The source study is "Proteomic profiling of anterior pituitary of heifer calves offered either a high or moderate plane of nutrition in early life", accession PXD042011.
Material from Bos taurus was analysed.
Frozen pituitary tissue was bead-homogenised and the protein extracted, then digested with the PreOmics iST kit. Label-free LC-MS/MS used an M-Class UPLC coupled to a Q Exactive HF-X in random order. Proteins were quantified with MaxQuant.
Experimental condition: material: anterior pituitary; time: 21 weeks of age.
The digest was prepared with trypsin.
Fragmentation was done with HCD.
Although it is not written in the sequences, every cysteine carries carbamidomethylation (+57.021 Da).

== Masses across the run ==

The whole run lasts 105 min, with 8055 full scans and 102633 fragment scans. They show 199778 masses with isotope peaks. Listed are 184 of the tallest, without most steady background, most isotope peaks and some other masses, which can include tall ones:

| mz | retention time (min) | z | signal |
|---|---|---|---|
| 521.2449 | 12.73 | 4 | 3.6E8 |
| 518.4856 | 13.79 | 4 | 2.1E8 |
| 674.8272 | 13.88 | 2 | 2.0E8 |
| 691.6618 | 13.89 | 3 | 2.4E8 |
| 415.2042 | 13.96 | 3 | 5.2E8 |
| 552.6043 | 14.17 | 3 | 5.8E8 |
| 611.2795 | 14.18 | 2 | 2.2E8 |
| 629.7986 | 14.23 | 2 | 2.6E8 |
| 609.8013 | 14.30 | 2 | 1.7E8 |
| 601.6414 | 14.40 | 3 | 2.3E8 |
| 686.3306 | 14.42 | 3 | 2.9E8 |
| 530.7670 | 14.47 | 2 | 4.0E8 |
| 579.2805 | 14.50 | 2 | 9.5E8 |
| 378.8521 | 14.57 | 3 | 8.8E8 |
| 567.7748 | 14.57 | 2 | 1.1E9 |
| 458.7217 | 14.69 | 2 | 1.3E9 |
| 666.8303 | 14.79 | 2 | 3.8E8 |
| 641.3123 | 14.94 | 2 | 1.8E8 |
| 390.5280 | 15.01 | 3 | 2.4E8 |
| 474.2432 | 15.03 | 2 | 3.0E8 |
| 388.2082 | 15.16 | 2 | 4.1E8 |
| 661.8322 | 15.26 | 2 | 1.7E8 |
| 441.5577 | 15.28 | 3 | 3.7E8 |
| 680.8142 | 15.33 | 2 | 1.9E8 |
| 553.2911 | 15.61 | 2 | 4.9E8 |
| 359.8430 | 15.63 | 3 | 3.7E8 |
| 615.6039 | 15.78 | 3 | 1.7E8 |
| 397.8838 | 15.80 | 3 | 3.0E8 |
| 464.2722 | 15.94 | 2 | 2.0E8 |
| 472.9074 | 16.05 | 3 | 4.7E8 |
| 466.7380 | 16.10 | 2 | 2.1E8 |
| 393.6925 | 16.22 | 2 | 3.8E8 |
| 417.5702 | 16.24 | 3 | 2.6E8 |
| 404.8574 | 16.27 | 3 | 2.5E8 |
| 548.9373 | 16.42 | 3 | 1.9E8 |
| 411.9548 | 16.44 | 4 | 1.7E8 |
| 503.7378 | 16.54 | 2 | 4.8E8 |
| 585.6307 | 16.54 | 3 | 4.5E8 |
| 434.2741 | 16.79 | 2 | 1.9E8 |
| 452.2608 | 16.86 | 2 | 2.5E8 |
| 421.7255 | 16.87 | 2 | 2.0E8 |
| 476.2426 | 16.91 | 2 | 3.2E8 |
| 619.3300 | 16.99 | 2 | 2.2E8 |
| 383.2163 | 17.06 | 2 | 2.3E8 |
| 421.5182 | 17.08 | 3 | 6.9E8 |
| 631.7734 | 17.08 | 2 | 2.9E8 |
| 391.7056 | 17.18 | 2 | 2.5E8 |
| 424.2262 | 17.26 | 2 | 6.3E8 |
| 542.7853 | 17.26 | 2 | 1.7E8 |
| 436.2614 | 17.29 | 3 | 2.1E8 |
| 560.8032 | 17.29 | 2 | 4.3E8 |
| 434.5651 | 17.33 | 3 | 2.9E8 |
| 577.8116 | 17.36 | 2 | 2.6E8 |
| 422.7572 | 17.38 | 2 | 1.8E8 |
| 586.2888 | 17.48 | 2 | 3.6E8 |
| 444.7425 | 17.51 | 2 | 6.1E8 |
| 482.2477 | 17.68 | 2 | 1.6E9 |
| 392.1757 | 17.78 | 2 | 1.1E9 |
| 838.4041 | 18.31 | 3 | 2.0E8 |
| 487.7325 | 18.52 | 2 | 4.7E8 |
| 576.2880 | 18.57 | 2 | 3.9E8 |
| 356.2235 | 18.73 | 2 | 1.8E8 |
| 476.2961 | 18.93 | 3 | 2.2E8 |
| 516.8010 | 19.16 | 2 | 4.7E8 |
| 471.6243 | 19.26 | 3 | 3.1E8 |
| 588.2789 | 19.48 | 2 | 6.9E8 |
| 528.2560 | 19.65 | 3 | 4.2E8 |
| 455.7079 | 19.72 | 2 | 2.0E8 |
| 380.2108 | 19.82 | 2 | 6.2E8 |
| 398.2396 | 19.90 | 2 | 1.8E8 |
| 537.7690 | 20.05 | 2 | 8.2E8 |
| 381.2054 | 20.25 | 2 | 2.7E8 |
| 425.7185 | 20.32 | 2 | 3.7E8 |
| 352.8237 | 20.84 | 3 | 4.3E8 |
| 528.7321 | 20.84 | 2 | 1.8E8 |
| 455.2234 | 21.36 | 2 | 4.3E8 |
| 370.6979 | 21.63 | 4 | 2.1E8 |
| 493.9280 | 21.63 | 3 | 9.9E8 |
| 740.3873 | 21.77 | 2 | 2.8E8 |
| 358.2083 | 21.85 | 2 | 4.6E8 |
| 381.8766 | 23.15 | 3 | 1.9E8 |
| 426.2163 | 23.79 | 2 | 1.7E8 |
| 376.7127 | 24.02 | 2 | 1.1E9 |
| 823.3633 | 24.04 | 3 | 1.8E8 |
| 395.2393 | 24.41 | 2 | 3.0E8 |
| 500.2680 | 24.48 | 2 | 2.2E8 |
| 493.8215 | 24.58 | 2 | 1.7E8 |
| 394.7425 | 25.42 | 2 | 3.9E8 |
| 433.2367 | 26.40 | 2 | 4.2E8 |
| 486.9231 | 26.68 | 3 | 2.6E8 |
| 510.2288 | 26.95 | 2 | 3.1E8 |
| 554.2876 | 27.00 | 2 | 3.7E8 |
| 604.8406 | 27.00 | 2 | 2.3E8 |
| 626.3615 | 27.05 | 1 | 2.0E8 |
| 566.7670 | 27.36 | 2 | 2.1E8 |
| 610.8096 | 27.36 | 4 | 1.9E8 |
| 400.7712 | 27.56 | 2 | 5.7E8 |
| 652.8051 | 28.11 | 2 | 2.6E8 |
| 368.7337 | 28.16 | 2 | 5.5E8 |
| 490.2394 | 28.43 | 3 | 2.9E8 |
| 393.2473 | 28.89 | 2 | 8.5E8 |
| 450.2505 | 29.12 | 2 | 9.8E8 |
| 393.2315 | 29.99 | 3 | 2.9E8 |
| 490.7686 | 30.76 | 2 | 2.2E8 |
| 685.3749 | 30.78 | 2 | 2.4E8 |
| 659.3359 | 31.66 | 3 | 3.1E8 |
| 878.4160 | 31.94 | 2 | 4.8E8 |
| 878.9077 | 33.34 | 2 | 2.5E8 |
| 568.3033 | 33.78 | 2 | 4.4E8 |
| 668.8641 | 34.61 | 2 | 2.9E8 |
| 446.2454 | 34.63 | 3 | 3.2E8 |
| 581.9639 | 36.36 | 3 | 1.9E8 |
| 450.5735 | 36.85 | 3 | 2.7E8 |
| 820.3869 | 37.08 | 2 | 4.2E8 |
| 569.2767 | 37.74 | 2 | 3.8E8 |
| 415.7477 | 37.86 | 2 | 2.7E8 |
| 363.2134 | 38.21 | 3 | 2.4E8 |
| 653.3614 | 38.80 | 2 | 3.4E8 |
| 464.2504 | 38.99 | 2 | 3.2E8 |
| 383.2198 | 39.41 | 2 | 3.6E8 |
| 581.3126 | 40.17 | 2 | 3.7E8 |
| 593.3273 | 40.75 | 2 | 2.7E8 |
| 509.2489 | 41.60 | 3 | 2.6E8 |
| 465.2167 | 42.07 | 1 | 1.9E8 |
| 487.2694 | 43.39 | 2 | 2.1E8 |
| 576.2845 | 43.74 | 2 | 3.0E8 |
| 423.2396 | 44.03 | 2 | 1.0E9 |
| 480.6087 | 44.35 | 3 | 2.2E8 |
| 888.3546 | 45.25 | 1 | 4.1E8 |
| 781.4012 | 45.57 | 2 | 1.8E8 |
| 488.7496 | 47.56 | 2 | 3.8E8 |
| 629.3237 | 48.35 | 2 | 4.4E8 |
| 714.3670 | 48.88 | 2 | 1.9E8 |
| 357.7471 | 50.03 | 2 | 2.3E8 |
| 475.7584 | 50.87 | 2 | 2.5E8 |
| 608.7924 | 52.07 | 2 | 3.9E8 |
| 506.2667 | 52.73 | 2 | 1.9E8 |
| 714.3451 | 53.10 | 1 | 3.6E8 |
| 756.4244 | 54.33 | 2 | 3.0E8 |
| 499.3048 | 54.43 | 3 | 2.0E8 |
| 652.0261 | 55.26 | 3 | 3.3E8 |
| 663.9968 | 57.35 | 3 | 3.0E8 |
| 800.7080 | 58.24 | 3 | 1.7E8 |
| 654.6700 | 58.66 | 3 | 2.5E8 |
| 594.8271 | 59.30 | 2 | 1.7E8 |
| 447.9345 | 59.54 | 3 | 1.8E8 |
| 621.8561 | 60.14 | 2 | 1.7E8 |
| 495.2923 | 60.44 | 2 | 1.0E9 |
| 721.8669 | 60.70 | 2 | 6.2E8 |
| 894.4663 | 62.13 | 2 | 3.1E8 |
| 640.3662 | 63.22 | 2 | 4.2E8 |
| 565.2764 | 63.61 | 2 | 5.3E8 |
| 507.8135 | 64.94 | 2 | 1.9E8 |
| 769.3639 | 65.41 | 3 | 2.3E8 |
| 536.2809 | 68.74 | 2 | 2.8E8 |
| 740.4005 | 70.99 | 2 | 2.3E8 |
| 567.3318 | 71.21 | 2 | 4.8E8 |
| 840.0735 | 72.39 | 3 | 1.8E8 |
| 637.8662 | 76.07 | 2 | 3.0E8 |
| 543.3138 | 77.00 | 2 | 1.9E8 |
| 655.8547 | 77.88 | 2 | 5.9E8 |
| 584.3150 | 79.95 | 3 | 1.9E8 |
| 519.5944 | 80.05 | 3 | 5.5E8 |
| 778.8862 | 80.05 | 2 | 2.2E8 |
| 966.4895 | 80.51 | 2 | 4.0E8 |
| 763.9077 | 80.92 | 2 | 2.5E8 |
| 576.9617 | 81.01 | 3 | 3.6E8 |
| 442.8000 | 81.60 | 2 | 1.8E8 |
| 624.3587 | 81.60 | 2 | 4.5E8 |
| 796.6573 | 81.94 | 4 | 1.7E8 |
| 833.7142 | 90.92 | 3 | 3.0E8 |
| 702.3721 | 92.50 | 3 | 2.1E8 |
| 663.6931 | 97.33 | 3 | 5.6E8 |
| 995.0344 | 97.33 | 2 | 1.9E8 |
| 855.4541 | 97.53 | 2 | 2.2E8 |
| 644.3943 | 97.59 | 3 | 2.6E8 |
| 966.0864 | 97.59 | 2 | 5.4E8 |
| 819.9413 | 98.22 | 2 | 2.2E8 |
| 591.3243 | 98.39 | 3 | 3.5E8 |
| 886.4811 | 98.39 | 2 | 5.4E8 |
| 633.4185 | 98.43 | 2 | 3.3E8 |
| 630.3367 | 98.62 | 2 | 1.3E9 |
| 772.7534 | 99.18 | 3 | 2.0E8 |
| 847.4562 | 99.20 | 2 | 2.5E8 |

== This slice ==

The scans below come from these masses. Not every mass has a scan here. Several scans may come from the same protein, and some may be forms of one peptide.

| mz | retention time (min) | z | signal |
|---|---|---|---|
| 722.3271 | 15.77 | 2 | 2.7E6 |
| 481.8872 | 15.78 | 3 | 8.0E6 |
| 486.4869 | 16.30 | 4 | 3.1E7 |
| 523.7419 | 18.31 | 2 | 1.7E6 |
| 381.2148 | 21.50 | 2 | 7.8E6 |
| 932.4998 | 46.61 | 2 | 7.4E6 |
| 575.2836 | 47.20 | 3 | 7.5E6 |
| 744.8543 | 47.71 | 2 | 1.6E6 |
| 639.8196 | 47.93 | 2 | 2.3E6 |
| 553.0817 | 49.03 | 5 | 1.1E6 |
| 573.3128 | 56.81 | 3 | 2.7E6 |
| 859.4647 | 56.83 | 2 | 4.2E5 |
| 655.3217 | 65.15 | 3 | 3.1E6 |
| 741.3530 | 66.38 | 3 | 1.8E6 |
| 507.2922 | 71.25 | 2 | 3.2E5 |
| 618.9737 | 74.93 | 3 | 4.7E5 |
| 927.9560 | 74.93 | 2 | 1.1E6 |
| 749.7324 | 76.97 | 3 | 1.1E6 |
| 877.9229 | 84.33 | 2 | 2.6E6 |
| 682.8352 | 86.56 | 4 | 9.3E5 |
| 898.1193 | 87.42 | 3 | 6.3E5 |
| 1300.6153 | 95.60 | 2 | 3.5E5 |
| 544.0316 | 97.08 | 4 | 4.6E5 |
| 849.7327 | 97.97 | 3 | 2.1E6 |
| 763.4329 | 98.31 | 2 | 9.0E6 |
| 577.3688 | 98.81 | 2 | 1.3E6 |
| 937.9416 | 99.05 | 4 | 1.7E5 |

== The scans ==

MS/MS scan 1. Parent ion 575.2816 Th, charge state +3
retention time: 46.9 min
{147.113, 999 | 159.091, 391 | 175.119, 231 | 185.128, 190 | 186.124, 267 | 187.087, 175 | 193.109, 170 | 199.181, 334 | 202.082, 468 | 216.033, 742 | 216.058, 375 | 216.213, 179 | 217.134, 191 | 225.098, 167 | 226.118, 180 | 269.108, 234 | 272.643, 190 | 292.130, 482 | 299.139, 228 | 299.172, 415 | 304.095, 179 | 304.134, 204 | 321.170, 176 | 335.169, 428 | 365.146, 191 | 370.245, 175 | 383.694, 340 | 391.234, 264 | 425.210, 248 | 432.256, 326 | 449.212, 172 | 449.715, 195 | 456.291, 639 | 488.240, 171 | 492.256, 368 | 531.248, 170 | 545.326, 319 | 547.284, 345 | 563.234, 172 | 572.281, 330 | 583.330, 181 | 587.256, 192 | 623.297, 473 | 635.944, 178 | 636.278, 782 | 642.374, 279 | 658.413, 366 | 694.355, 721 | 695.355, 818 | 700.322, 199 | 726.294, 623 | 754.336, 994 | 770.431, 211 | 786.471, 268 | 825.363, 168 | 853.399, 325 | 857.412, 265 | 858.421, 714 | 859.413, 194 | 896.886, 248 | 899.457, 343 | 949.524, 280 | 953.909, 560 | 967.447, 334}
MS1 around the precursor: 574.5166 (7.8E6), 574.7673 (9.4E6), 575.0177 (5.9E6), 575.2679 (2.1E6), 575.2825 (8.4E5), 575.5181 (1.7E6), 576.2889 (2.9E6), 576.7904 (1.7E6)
Interpretation: RSIVWQEVYDDEGK
How sure: 99%
Not ruled out: none
Matched peaks:
ion	m/z
y1	147.113
immonium W	159.091
y2-H2O	186.124
b4	456.291
y5	563.234
b5	642.374
y6	726.294
b6	770.431
y7	825.363
Probable second peptide in the scan: SNYQLGELVK [z=2] - b2 202.082, b3 365.146, y5 545.326, y6 658.413, y7 786.471

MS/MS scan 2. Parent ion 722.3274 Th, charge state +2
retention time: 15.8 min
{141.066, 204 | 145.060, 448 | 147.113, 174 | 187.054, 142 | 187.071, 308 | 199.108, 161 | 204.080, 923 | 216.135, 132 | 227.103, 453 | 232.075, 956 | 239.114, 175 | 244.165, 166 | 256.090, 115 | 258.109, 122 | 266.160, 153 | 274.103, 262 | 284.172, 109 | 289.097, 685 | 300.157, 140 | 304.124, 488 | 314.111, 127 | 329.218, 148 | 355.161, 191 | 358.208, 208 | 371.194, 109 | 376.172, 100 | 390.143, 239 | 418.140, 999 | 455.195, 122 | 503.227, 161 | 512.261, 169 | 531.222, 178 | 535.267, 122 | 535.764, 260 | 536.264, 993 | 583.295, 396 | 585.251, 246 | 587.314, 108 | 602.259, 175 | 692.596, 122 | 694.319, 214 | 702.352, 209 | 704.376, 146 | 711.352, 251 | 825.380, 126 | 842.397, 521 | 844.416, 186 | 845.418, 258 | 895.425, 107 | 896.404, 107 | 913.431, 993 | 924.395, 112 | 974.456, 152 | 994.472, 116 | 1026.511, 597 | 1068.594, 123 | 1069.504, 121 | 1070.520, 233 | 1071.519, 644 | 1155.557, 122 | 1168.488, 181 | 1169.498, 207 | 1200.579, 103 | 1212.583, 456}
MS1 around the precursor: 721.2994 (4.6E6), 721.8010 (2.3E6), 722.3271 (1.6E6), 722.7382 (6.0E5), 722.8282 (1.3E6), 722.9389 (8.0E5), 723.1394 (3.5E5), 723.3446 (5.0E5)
Interpretation: CAGEIAMQANNHK
How sure: 99%
Not ruled out: none
Matched peaks:
ion	m/z
y1	147.113
int(GE)	187.071
a2	204.080
b2	232.075
int(AGE)	258.109
y2-H2O	266.160
y2	284.172
b3	289.097
int(GEI)	300.157
int(AGEI)	371.194
a4	390.143
b4	418.140
a5	503.227
y4	512.261
b5	531.222
y5	583.295
b6	602.259
y6-NH3	694.319
y6	711.352
y7	842.397
y8-NH3	896.404
y8	913.431
y9	1026.511
y10	1155.557
y11	1212.583

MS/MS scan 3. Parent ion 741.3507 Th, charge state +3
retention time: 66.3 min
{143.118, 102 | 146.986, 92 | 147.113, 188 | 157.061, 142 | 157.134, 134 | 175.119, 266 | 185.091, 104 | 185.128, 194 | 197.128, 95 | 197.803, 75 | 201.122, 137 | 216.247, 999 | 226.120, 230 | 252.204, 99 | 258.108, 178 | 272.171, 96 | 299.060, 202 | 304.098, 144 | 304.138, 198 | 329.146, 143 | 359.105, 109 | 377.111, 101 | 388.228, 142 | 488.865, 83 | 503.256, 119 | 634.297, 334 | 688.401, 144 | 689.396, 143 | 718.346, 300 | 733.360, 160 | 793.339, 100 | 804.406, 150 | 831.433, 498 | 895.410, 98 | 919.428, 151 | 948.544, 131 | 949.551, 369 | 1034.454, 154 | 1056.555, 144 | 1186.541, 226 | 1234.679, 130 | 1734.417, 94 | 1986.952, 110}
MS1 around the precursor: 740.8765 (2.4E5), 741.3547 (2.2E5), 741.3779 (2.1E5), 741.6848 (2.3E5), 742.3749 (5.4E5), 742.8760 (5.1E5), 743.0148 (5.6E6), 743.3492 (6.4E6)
Interpretation: VFRAEDLPQMDDAVMDNVR as its M+1 isotope
How sure: 99%
Not ruled out: none
Matched peaks:
ion	m/z
y1	175.119
int(DNV)	329.146
y3	388.228
y4	503.256
y5	634.297
b6	718.346
y6	733.360
y7	804.406
b7	831.433
y8	919.428
y9	1034.454

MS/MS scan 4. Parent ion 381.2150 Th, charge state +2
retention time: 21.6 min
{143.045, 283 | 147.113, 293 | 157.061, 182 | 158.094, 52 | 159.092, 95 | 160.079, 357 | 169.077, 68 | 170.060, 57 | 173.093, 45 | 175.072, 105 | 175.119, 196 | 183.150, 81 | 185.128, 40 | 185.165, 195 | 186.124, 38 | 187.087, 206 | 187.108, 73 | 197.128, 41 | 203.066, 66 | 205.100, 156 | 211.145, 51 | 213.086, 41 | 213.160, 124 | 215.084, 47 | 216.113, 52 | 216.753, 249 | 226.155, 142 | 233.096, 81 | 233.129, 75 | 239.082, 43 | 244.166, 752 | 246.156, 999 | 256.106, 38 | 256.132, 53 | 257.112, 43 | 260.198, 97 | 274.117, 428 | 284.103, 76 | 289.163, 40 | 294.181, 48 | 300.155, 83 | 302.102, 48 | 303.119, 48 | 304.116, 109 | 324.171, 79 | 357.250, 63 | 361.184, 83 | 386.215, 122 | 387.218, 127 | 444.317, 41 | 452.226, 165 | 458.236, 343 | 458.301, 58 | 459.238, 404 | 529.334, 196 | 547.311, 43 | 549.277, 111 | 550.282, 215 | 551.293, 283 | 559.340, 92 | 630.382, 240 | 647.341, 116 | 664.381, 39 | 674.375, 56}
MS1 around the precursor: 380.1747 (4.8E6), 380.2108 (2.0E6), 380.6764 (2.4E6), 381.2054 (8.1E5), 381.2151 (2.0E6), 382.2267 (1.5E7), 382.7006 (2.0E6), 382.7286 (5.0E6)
Interpretation: MTATLPK
How sure: 99%
Not ruled out: none
Matched peaks:
ion	m/z
y1	147.113
a2	205.100
b2-H2O	215.084
y2-H2O	226.155
b2	233.096
y2	244.166
y3	357.250
y4	458.301
y5	529.334
y6	630.382

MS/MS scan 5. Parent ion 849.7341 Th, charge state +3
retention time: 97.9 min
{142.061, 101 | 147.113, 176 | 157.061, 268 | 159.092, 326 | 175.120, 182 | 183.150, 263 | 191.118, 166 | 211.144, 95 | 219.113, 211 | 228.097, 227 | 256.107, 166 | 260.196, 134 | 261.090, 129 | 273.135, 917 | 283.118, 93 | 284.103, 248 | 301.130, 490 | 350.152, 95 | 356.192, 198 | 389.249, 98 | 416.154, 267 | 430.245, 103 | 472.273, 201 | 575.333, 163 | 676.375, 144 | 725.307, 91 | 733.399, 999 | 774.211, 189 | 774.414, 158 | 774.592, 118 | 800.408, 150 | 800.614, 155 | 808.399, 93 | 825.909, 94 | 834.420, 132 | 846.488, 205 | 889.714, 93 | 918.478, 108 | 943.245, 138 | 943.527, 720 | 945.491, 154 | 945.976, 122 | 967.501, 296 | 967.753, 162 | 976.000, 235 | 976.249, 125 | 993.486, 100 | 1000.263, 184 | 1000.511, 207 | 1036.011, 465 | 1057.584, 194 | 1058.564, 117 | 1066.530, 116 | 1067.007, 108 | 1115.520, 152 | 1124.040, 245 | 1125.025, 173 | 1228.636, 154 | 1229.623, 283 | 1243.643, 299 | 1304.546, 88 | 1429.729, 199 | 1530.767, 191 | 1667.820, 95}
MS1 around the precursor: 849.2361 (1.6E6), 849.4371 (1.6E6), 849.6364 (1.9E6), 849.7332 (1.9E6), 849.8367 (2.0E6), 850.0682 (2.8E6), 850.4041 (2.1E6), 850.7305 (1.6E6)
Interpretation: NWDFMSVHTWGENPIGTWTLR
How sure: 99%
Not ruled out: none
Matched peaks:
ion	m/z
immonium W	159.092
y1	175.120
int(PI-CO)	183.150
int(PI)	211.144
a2	273.135
b2-H2O	283.118
b2-NH3	284.103
b2	301.130
y3	389.249
b3	416.154
y8 2+	472.273
y4	575.333
y5	676.375
y6	733.399
y14-NH3 2+	825.909
y14 2+	834.420
y7	846.488
y16-H2O 2+	918.478
y8	943.527
y9	1057.584
y18 2+	1066.530
y19-NH3 2+	1115.520
y19 2+	1124.040
y11	1243.643
b10	1304.546
y12	1429.729
y13	1530.767
y14	1667.820

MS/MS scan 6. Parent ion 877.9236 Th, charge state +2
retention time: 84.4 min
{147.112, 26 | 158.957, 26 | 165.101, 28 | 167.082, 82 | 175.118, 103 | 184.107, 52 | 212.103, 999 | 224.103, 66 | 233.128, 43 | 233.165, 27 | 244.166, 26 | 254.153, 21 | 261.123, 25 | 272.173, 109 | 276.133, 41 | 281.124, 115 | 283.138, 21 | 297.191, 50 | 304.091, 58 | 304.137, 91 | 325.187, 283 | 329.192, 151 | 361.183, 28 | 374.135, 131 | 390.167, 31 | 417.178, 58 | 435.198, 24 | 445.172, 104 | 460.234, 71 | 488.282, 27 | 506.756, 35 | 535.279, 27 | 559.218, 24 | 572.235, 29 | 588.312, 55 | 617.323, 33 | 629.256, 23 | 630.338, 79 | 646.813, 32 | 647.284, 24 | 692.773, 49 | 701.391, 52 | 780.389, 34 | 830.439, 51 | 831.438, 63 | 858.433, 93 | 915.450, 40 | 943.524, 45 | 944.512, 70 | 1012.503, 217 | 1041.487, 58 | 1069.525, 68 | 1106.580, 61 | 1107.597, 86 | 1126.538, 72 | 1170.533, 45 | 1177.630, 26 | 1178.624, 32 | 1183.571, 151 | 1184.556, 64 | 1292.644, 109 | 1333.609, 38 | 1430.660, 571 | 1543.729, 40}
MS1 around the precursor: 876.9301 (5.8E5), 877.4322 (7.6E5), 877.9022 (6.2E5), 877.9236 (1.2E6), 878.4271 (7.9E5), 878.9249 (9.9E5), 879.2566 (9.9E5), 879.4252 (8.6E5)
Interpretation: PNIPYENFYEALER
How sure: 99%
Not ruled out: none
Matched peaks:
ion	m/z
y1	175.118
a2	184.107
b2	212.103
int(PY-CO)	233.128
int(PY)	261.123
a3	297.191
b3	325.187
int(PYE)	390.167
y4	488.282
y5	617.323
y6	780.389
y8	1041.487
y9	1170.533
y10	1333.609
y11	1430.660
y12	1543.729

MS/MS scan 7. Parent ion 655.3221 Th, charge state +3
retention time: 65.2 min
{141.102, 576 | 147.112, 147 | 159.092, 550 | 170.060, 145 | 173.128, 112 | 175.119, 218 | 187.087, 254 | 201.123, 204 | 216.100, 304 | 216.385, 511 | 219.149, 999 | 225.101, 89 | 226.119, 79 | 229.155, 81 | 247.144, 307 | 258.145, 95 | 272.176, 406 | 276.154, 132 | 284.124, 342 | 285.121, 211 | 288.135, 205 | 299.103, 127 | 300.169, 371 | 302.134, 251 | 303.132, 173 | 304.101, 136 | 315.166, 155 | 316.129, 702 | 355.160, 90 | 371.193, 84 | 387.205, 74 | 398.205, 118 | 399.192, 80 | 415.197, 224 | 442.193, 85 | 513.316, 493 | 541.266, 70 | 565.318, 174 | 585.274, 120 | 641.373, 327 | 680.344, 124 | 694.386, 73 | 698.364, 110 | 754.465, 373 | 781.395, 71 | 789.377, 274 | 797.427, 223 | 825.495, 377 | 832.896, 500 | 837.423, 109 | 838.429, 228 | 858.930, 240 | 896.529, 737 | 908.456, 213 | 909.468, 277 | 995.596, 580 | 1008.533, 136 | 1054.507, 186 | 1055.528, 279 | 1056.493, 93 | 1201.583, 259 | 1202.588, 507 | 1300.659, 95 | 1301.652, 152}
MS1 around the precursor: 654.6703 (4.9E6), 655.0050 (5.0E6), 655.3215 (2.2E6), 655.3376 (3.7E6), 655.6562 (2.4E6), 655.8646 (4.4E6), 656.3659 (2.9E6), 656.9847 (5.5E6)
Interpretation: LWSPQEVTDLDDAYRR
How sure: 90%
Not ruled out: none
Matched peaks:
ion	m/z
immonium W	159.092
y1	175.119
a2	272.176
b2	300.169
b3	387.205
y4	565.318
y5	680.344
y13 2+	789.377
y14 2+	832.896
y7	908.456
b9	1056.493
Probable second peptide in the scan: WEVAALQPQLR [z=2] - b2 316.129, b3 415.197, y5 641.373, y7 825.495, y8 896.529, y9 995.596

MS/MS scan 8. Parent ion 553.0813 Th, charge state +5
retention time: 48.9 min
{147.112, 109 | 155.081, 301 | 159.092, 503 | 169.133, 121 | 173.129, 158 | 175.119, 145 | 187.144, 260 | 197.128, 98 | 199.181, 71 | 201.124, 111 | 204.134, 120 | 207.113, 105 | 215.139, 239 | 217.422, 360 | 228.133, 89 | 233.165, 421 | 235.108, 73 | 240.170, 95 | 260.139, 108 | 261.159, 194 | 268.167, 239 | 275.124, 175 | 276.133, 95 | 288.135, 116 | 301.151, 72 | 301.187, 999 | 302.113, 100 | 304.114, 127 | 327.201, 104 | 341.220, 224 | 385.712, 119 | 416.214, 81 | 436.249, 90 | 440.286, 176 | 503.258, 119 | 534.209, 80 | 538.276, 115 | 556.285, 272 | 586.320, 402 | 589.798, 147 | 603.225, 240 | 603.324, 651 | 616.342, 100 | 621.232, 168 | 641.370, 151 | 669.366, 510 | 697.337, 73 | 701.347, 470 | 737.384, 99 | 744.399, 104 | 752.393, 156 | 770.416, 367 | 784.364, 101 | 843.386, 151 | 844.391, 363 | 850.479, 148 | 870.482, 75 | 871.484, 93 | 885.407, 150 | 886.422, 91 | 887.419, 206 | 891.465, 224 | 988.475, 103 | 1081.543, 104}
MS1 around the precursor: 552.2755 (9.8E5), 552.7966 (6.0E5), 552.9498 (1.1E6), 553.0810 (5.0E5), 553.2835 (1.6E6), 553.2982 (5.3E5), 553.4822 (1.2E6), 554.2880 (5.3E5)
Interpretation: HHSDGSLSLSAHLQLPPVTSEQHGAR
How sure: 90%
Not ruled out: none
Matched peaks:
ion	m/z
y1	175.119
b2	275.124
y5-NH3 2+	276.133
b6-H2O 2+	302.113
b5	534.209
y11 2+	589.798
b6-H2O	603.225
b6	621.232
y6	697.337
y7	784.364
y8	885.407
y10	1081.543
Probable second peptide in the scan: NRPTSITWDGLDPGK [z=3] - y1 147.112, y2 204.134, y3 301.187, y4 416.214, b5 556.285, y6 586.320, b6 669.366, y7 701.347, b7 770.416, y8 887.419, y9 988.475

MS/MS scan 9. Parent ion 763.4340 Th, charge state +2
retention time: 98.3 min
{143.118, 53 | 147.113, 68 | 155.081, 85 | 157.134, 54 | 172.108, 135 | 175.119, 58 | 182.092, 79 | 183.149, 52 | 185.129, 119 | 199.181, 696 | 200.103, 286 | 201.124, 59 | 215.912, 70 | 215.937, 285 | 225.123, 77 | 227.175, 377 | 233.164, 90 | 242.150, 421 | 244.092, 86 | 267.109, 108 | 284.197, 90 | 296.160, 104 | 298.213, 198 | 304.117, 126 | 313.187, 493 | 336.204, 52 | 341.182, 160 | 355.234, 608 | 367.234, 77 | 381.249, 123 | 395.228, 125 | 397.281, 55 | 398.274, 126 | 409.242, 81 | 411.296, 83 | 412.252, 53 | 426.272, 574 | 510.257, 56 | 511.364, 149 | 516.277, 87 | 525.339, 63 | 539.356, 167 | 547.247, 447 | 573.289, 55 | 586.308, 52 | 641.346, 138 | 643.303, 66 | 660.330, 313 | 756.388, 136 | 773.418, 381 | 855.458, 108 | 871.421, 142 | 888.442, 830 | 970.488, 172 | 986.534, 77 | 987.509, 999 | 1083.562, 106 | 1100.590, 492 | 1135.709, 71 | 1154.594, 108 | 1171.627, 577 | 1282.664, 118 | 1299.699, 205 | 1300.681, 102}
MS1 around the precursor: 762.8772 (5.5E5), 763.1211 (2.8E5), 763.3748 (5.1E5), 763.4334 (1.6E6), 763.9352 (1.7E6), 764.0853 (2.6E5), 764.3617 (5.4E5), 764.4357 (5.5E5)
Interpretation: LLQALVDLLREEN
How sure: 99%
Not ruled out: none
Matched peaks:
ion	m/z
int(AL-CO)	157.134
int(QA-CO)	172.108
int(AL)	185.129
a2	199.181
int(QA)	200.103
b2	227.175
int(LQ)	242.150
y2-H2O	244.092
int(ALV)	284.197
int(LQA)	313.187
b3	355.234
a4	398.274
b4-NH3	409.242
int(QALV)	412.252
b4	426.272
b5	539.356
y4	547.247
y11-H2O 2+	641.346
y5-NH3	643.303
y5	660.330
y6-NH3	756.388
y6	773.418
y7-NH3	871.421
y7	888.442
y8-NH3	970.488
y8	987.509
y9-NH3	1083.562
y9	1100.590
b10	1135.709
y10-NH3	1154.594
y10	1171.627
y11-NH3	1282.664
y11	1299.699

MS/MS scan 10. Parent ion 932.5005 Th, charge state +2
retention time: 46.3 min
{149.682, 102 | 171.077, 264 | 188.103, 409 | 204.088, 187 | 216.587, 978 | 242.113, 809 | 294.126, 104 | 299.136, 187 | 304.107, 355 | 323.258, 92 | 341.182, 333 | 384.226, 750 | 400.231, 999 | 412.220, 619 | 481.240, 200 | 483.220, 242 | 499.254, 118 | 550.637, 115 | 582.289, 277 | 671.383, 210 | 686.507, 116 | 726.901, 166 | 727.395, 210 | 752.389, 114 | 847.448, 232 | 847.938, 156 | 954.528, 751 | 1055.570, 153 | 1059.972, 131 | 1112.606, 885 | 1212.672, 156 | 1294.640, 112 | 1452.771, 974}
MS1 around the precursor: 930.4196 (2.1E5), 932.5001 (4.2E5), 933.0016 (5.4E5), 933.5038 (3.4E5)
Interpretation: unidentified

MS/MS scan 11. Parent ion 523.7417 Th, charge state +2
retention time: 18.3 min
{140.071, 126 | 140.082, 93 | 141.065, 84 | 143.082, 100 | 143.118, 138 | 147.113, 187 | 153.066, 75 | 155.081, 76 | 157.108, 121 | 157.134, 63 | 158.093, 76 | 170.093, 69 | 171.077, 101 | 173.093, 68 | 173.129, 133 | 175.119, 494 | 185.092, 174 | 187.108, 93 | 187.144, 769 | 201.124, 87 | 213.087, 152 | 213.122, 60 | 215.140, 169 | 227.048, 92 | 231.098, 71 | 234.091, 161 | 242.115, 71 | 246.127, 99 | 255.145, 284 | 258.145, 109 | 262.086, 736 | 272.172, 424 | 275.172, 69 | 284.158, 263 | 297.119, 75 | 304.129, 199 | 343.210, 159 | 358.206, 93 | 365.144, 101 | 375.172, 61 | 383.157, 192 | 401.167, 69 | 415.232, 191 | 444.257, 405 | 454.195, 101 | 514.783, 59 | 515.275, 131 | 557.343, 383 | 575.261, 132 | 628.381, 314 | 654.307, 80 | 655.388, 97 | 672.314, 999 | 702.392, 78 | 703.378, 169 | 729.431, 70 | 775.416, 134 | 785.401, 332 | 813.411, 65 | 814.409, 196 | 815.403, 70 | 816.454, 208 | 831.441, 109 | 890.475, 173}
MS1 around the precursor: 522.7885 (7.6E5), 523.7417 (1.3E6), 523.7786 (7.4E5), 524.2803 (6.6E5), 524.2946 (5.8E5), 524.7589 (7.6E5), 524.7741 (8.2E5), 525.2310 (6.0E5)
Interpretation: TCLPCGPGGK
How sure: 99%
Not ruled out: none
Matched peaks:
ion	m/z
y1	147.113
y2-NH3	187.108
a2	234.091
b2	262.086
y4	358.206
b3	375.172
y5	415.232
y6	575.261
y7	672.314
y8	785.401

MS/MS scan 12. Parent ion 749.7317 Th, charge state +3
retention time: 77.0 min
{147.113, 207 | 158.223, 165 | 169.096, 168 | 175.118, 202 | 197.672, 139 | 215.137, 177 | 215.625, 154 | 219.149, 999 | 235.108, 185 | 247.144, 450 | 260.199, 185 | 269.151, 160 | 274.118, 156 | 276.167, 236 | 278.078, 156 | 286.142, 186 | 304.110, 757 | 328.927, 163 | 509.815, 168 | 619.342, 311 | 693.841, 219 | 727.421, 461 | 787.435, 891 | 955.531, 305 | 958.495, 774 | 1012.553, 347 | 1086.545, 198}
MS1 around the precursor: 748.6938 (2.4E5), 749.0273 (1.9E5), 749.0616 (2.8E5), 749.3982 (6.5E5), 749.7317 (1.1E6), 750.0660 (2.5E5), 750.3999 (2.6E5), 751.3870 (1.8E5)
Interpretation: RPVGGFLLDGFQGNPATLETR as its M+2 isotope
How sure: 90%
Not ruled out: none
Matched peaks:
ion	m/z
int(PA)	169.096
y1	175.118
int(TL)	215.137
y2	276.167
y5	619.342
b7	727.421
y7	787.435
b9	955.531
y9	958.495
b10	1012.553
y10	1086.545

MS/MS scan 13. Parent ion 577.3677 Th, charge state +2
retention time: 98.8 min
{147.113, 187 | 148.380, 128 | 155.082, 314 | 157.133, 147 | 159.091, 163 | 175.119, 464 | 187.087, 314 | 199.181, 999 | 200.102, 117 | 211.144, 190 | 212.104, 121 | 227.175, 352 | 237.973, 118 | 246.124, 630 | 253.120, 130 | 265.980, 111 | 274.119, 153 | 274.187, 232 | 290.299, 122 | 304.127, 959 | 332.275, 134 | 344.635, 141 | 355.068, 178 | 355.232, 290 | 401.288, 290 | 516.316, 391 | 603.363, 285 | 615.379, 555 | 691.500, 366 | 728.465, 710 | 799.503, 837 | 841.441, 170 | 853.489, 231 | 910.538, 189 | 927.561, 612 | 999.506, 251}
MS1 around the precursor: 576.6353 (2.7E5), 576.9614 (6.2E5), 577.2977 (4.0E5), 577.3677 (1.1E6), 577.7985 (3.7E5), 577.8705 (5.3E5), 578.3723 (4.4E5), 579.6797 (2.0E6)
Relative to scan 9, the neutral mass is about 372.13 Da lighter. The peaks in common include scan 9's b2 and b3. Moved by the same mass: scan 9's y4 to 175.119 (y1 here), y6 to 401.288 (y3 here), y7 to 516.316 (y4 here), y8 to 615.379 (y5 here), y9 to 728.465 (y6 here).
Interpretation: LLQALVDLLR
How sure: 99%
Not ruled out: none
Matched peaks:
ion	m/z
y1	175.119
a2	199.181
int(QA)	200.102
b2	227.175
b3	355.232
y3	401.288
y4	516.316
y5	615.379
y6	728.465
y7	799.503
y8-NH3	910.538
y8	927.561

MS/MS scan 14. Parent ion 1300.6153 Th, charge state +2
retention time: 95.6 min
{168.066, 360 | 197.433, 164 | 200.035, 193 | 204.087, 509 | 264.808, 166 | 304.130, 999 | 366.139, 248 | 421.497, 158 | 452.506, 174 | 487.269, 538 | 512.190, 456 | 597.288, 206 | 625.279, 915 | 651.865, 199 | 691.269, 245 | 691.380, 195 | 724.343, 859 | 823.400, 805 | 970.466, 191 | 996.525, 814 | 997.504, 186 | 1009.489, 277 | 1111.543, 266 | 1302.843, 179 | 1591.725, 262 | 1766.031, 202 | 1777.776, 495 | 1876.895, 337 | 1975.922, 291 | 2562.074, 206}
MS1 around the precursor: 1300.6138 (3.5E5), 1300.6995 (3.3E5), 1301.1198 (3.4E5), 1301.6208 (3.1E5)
Interpretation: DMQHLVVWTSEYDPLANNPGWK
How sure: 90%
Not ruled out: none
Matched peaks:
ion	m/z
y4	487.269
b4	512.190
b5	625.279
b6	724.343
b7	823.400
y9	996.525
b8	1009.489
y10	1111.543
y14	1591.725
y16	1876.895
y17	1975.922

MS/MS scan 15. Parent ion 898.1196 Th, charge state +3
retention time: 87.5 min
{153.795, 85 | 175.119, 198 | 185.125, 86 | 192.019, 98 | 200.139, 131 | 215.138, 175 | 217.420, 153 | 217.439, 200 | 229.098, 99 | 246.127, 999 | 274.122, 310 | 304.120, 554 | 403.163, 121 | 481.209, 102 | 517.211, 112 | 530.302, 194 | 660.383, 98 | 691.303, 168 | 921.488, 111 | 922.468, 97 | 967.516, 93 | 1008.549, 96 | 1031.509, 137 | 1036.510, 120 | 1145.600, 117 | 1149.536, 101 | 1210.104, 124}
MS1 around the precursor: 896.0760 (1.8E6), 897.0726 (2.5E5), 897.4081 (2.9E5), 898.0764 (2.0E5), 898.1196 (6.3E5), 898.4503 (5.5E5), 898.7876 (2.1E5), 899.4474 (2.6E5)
Interpretation: CIENLEGLQSLRELDLYDNQIR as its M+1 isotope
How sure: 85%
Not ruled out: none
Matched peaks:
ion	m/z
y1	175.119
a2	246.127
b2	274.122
b3	403.163
b4	517.211
y4	530.302
y7	921.488
y8	1036.510

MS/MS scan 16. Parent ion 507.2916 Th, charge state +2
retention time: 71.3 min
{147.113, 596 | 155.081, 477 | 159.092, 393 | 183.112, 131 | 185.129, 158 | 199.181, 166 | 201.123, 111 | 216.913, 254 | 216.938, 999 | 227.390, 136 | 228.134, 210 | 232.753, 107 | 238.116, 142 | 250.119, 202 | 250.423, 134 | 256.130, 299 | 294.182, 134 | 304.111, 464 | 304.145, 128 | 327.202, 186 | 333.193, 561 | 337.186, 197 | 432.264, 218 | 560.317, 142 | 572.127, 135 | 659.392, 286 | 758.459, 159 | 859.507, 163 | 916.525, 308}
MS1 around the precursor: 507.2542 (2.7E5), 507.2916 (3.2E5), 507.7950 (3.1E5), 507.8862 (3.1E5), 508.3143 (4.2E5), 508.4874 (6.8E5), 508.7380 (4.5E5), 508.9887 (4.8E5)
Interpretation: PGTVVQVWK
How sure: 99%
Not ruled out: none
Matched peaks:
ion	m/z
y1	147.113
b2	155.081
immonium W	159.092
int(TV-H2O)	183.112
int(TV)	201.123
a3	228.134
b3-H2O	238.116
b3	256.130
int(VVQ)	327.202
y2	333.193
b4-H2O	337.186
y3	432.264
y4	560.317
y5	659.392
y6	758.459
y7	859.507
y8	916.525

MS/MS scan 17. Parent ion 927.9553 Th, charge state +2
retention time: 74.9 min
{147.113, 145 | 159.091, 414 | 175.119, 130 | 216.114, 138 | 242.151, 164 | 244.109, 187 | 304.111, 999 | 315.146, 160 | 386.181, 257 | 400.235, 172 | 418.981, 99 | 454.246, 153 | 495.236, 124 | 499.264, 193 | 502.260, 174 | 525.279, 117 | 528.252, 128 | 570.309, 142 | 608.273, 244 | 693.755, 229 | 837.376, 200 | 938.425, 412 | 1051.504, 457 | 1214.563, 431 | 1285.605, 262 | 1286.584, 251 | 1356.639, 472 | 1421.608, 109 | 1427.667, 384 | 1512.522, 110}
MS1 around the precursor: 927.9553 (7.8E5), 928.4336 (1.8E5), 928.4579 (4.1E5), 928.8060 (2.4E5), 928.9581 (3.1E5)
Interpretation: ALGWAAAYLTTQNSMEK
How sure: 99%
Not ruled out: none
Matched peaks:
ion	m/z
y1	147.113
immonium W	159.091
int(GW-CO)	216.114
b3	242.151
int(GW)	244.109
int(GWA)	315.146
int(GWAA)	386.181
b5	499.264
b6	570.309
y5	608.273
y7	837.376
y8	938.425
y9	1051.504
y10	1214.563
y11	1285.605
y12	1356.639
y13	1427.667

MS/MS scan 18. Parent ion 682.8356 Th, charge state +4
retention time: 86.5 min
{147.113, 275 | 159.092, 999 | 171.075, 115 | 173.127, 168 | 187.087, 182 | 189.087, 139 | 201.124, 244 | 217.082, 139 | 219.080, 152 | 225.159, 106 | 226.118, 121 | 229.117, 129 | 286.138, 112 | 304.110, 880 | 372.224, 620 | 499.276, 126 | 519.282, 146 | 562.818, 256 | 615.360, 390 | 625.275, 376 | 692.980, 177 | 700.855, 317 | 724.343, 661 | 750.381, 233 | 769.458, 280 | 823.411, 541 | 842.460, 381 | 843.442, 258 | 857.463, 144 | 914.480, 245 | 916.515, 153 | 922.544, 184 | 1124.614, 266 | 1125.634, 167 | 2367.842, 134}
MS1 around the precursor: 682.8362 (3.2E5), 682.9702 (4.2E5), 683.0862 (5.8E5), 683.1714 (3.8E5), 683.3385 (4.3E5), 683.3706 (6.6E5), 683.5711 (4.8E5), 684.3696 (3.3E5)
Against scan 14, this peptide measures about 128.10 Da heavier. The peaks in common include that scan's b5, b6 and b7. Shifted by that mass: that scan's y4 to 615.360 (y5 here), y9 to 1124.614 (y10 here).
Interpretation: DMQHLVVWTSEYDPLANNPGWKK
How sure: 90%
Not ruled out: none
Matched peaks:
ion	m/z
y1	147.113
immonium W	159.092
int(TS-H2O)	171.075
int(TS)	189.087
int(SE)	217.082
a2	219.080
y10 2+	562.818
y5	615.360
b5	625.275
b6	724.343
b7	823.411
y7	843.442
y8	914.480
y10	1124.614

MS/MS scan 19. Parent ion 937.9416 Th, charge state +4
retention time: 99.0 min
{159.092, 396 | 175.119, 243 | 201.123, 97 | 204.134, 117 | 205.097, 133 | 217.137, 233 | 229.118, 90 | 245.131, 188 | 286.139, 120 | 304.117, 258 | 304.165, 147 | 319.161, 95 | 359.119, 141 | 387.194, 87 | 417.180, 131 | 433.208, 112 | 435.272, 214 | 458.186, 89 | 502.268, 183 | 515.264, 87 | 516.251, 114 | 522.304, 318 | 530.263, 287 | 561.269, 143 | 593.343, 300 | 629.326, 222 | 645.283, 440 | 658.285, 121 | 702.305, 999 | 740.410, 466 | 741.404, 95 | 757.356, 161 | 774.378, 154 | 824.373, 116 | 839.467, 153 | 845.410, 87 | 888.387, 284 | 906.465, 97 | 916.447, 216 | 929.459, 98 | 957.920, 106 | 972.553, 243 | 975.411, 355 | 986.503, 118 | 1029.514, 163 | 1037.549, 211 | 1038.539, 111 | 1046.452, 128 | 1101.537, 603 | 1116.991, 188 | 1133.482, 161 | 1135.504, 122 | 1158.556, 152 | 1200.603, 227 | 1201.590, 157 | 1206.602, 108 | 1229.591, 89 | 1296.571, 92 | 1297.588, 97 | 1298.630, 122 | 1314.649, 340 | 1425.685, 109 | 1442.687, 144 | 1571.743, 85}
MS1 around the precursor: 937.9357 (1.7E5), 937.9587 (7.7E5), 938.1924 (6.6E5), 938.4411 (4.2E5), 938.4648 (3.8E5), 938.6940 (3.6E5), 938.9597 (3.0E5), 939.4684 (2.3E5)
Interpretation: MLDGIVTDAIEASSIGFNPGHVDIYSASWGPNDDGK
How sure: 99%
Not ruled out: none
Matched peaks:
ion	m/z
immonium W	159.092
int(VT)	201.123
y2	204.134
a2	217.137
int(LD)	229.118
b2	245.131
int(LDG)	286.139
y3	319.161
b4	417.180
a5	502.268
b5	530.263
b6	629.326
y6	645.283
y7	702.305
b8	845.410
y8	888.387
b9	916.447
y18 2+	957.920
y9	975.411
b10	1029.514
y10	1046.452
y21 2+	1116.991
y11	1133.482
b11	1158.556
b12	1229.591
y12	1296.571
b13-H2O	1298.630
Probable second peptide in the scan: FGVEQNVDM[Oxidation]VFASFIR [z=2] - y1 175.119, b2 205.097, b3 304.165, b4 433.208, y3 435.272, y4 522.304, b5 561.269, y5 593.343, y6 740.410, b7 774.378, y9 1101.537, b10 1135.504, y10 1200.603, y11 1314.649, y13 1571.743

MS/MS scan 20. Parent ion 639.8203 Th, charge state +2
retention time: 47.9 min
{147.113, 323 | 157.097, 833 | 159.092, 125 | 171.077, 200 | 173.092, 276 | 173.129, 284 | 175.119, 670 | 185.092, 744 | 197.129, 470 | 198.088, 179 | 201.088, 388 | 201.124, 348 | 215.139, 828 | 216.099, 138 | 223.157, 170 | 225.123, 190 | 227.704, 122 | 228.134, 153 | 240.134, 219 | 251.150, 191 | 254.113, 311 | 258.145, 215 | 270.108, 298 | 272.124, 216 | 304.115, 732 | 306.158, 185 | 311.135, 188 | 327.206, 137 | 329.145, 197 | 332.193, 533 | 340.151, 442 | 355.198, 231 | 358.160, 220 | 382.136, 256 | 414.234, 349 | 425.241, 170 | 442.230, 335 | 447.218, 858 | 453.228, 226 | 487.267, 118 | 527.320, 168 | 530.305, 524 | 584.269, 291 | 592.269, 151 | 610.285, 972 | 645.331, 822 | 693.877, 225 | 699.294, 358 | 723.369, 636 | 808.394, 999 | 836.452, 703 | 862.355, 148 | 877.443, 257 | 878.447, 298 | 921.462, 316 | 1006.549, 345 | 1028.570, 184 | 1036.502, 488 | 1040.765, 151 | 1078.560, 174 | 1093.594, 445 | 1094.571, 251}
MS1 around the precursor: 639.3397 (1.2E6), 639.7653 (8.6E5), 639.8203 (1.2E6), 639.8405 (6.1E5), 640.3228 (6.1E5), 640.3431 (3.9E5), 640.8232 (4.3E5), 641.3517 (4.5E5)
Interpretation: ELDLYDNQIR
How sure: 99%
Not ruled out: none
Matched peaks:
ion	m/z
y1	175.119
a2	215.139
b2-H2O	225.123
b3-H2O	340.151
b3	358.160
y4	530.305
y5	645.331
y6	808.394
y8	1036.502
Probable second peptide in the scan: QSNSYDMFMR [z=2] - b2 216.099, y2 306.158, y3 453.228, y4 584.269, y5 699.294, y6 862.355

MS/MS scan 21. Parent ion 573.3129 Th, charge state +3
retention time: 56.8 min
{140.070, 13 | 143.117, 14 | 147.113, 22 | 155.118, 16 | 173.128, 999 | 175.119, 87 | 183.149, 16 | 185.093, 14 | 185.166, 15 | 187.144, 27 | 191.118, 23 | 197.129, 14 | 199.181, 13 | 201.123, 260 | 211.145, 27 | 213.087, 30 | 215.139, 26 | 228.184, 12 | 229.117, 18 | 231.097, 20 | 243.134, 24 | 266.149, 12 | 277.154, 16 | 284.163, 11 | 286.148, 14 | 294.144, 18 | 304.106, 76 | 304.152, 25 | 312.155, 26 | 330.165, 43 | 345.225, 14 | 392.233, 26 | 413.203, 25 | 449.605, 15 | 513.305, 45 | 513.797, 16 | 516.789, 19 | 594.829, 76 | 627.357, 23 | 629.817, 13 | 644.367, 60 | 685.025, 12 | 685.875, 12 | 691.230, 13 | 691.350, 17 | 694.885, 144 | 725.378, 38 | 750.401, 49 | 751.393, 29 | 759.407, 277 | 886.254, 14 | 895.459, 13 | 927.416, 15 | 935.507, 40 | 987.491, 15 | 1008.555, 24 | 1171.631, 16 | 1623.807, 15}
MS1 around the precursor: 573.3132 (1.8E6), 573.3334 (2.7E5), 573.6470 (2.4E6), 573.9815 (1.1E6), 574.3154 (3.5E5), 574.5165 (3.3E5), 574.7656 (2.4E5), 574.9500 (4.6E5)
Interpretation: SLETVYLERNPLQR
How sure: 99%
Not ruled out: none
Matched peaks:
ion	m/z
a2	173.128
y1	175.119
int(PL-CO)	183.149
b2	201.123
int(PL)	211.145
int(ET-H2O)	213.087
int(LE-CO)	215.139
int(ET)	231.097
int(LE)	243.134
int(YL)	277.154
y2-NH3	286.148
b3-H2O	312.155
b3	330.165
y6 2+	392.233
b4-H2O	413.203
y9 2+	594.829
y5	627.357
y10 2+	644.367
y11-H2O 2+	685.875
y11 2+	694.885
y12-H2O 2+	750.401
y12 2+	759.407
y8-NH3	1008.555
y9-NH3	1171.631

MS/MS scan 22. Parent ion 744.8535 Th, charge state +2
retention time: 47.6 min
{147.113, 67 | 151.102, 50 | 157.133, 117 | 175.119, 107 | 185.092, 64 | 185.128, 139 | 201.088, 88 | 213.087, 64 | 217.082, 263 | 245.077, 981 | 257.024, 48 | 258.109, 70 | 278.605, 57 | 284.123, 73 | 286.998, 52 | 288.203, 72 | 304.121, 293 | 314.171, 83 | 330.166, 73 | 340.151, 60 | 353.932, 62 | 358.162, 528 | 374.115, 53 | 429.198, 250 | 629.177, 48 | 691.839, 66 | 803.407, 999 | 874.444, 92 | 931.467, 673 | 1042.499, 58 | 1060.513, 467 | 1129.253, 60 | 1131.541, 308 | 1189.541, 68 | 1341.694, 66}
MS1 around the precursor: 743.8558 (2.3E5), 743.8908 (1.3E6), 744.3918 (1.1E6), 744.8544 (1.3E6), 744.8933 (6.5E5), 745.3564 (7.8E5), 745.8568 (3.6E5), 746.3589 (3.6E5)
Interpretation: DELAEGAPSEAMLR
How sure: 99%
Not ruled out: none
Matched peaks:
ion	m/z
int(LA-CO)	157.133
y1	175.119
int(PS)	185.092
int(LA)	185.128
int(AE)	201.088
a2	217.082
b2	245.077
int(AEG)	258.109
y2	288.203
int(ELA)	314.171
a3	330.166
b3-H2O	340.151
b3	358.162
b4	429.198
y7	803.407
y8	874.444
y9	931.467
y10-H2O	1042.499
y10	1060.513
y11	1131.541

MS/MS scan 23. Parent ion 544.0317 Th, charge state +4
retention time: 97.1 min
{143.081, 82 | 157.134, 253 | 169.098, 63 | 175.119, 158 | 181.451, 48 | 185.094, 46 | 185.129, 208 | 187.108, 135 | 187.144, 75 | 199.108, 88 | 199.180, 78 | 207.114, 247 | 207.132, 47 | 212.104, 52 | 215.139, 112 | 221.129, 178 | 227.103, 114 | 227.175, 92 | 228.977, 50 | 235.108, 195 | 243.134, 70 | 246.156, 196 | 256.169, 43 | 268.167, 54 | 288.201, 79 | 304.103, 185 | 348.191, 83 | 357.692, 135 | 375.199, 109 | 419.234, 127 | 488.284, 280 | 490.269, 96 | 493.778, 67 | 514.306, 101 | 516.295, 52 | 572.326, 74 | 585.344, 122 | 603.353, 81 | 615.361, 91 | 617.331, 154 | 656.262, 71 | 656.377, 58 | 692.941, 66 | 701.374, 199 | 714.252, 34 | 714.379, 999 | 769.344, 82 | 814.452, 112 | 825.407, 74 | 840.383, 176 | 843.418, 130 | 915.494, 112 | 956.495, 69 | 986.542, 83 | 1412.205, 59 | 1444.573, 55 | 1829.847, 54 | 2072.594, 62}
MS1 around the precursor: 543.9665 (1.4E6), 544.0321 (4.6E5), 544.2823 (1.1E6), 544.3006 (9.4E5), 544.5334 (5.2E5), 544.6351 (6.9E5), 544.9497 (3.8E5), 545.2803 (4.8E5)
Interpretation: GTSTHDGIAIAYATLEHFIR
How sure: 99%
Not ruled out: none
Matched peaks:
ion	m/z
y1	175.119
y2	288.201
y8 2+	493.778
y4	572.326
b7	656.262
y5	701.374
b8	769.344
y6	814.452
b9	840.383
y7	915.494
y8	986.542

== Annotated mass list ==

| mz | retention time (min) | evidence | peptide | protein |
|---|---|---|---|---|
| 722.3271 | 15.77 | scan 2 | CAGEIAMQANNHK | PCSK1 |
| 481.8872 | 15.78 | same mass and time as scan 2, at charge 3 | CAGEIAMQANNHK | PCSK1 |
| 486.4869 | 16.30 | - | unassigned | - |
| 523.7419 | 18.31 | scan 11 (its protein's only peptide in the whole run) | TCLPCGPGGK | OXT (rests on one peptide) |
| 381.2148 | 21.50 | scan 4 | MTATLPK | PCSK1 |
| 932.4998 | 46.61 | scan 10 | unassigned | - |
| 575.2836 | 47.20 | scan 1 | RSIVWQEVYDDEGK | HEXB |
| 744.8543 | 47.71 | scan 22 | DELAEGAPSEAMLR | PCSK1 |
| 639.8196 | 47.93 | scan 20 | ELDLYDNQIR | PPP1R7 |
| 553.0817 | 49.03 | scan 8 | HHSDGSLSLSAHLQLPPVTSEQHGAR | TAPBP |
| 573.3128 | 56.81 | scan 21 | SLETVYLERNPLQR | PPP1R7 |
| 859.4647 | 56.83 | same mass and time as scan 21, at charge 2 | SLETVYLERNPLQR | PPP1R7 |
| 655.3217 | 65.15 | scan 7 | LWSPQEVTDLDDAYRR | HEXB |
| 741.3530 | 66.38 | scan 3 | VFRAEDLPQMDDAVMDNVR as its M+1 isotope | DYSF |
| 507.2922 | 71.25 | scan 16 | PGTVVQVWK | HEXB |
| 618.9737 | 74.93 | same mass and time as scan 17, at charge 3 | ALGWAAAYLTTQNSMEK | TAPBP |
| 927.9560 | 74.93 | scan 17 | ALGWAAAYLTTQNSMEK | TAPBP |
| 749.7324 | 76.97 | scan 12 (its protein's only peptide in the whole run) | RPVGGFLLDGFQGNPATLETR as its M+2 isotope | QTRT2 (rests on one peptide) |
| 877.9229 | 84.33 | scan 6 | PNIPYENFYEALER | PCSK1 |
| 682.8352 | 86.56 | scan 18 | DMQHLVVWTSEYDPLANNPGWKK | PCSK1 |
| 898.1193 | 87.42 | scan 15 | CIENLEGLQSLRELDLYDNQIR as its M+1 isotope | PPP1R7 |
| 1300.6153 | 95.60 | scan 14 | DMQHLVVWTSEYDPLANNPGWK | PCSK1 |
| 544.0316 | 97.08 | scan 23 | GTSTHDGIAIAYATLEHFIR | MSH3 |
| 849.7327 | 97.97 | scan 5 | NWDFMSVHTWGENPIGTWTLR | PCSK1 |
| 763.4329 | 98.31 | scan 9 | LLQALVDLLREEN | PCSK1 |
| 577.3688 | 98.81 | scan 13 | LLQALVDLLR | PCSK1 |
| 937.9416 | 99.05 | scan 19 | MLDGIVTDAIEASSIGFNPGHVDIYSASWGPNDDGK | a variant or close relative of PCSK1 |

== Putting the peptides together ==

- Scans 1, 7 and 16: 3 peptides of Beta-hexosaminidase (HEXB, H7BWW2). These scans cover residues 381-394, 397-405 and 493-508 of its 537 residues.
- Scans 2, 4, 5, 6, 9, 13, 14, 18, 19 and 22: 10 peptides of Neuroendocrine convertase 1 (PCSK1, Q9GLR1) or of its close relatives.
- Scans 8 and 17: 2 peptides of TAP binding protein (TAPBP, A0AAA9SIH1). These scans cover residues 353-378 and 428-444 of its 494 residues.
- Scans 15, 20 and 21: 3 peptides of Protein phosphatase 1 regulatory subunit 7 (PPP1R7, Q3T0W4). These scans cover residues 112-133 and 322-335 of its 360 residues.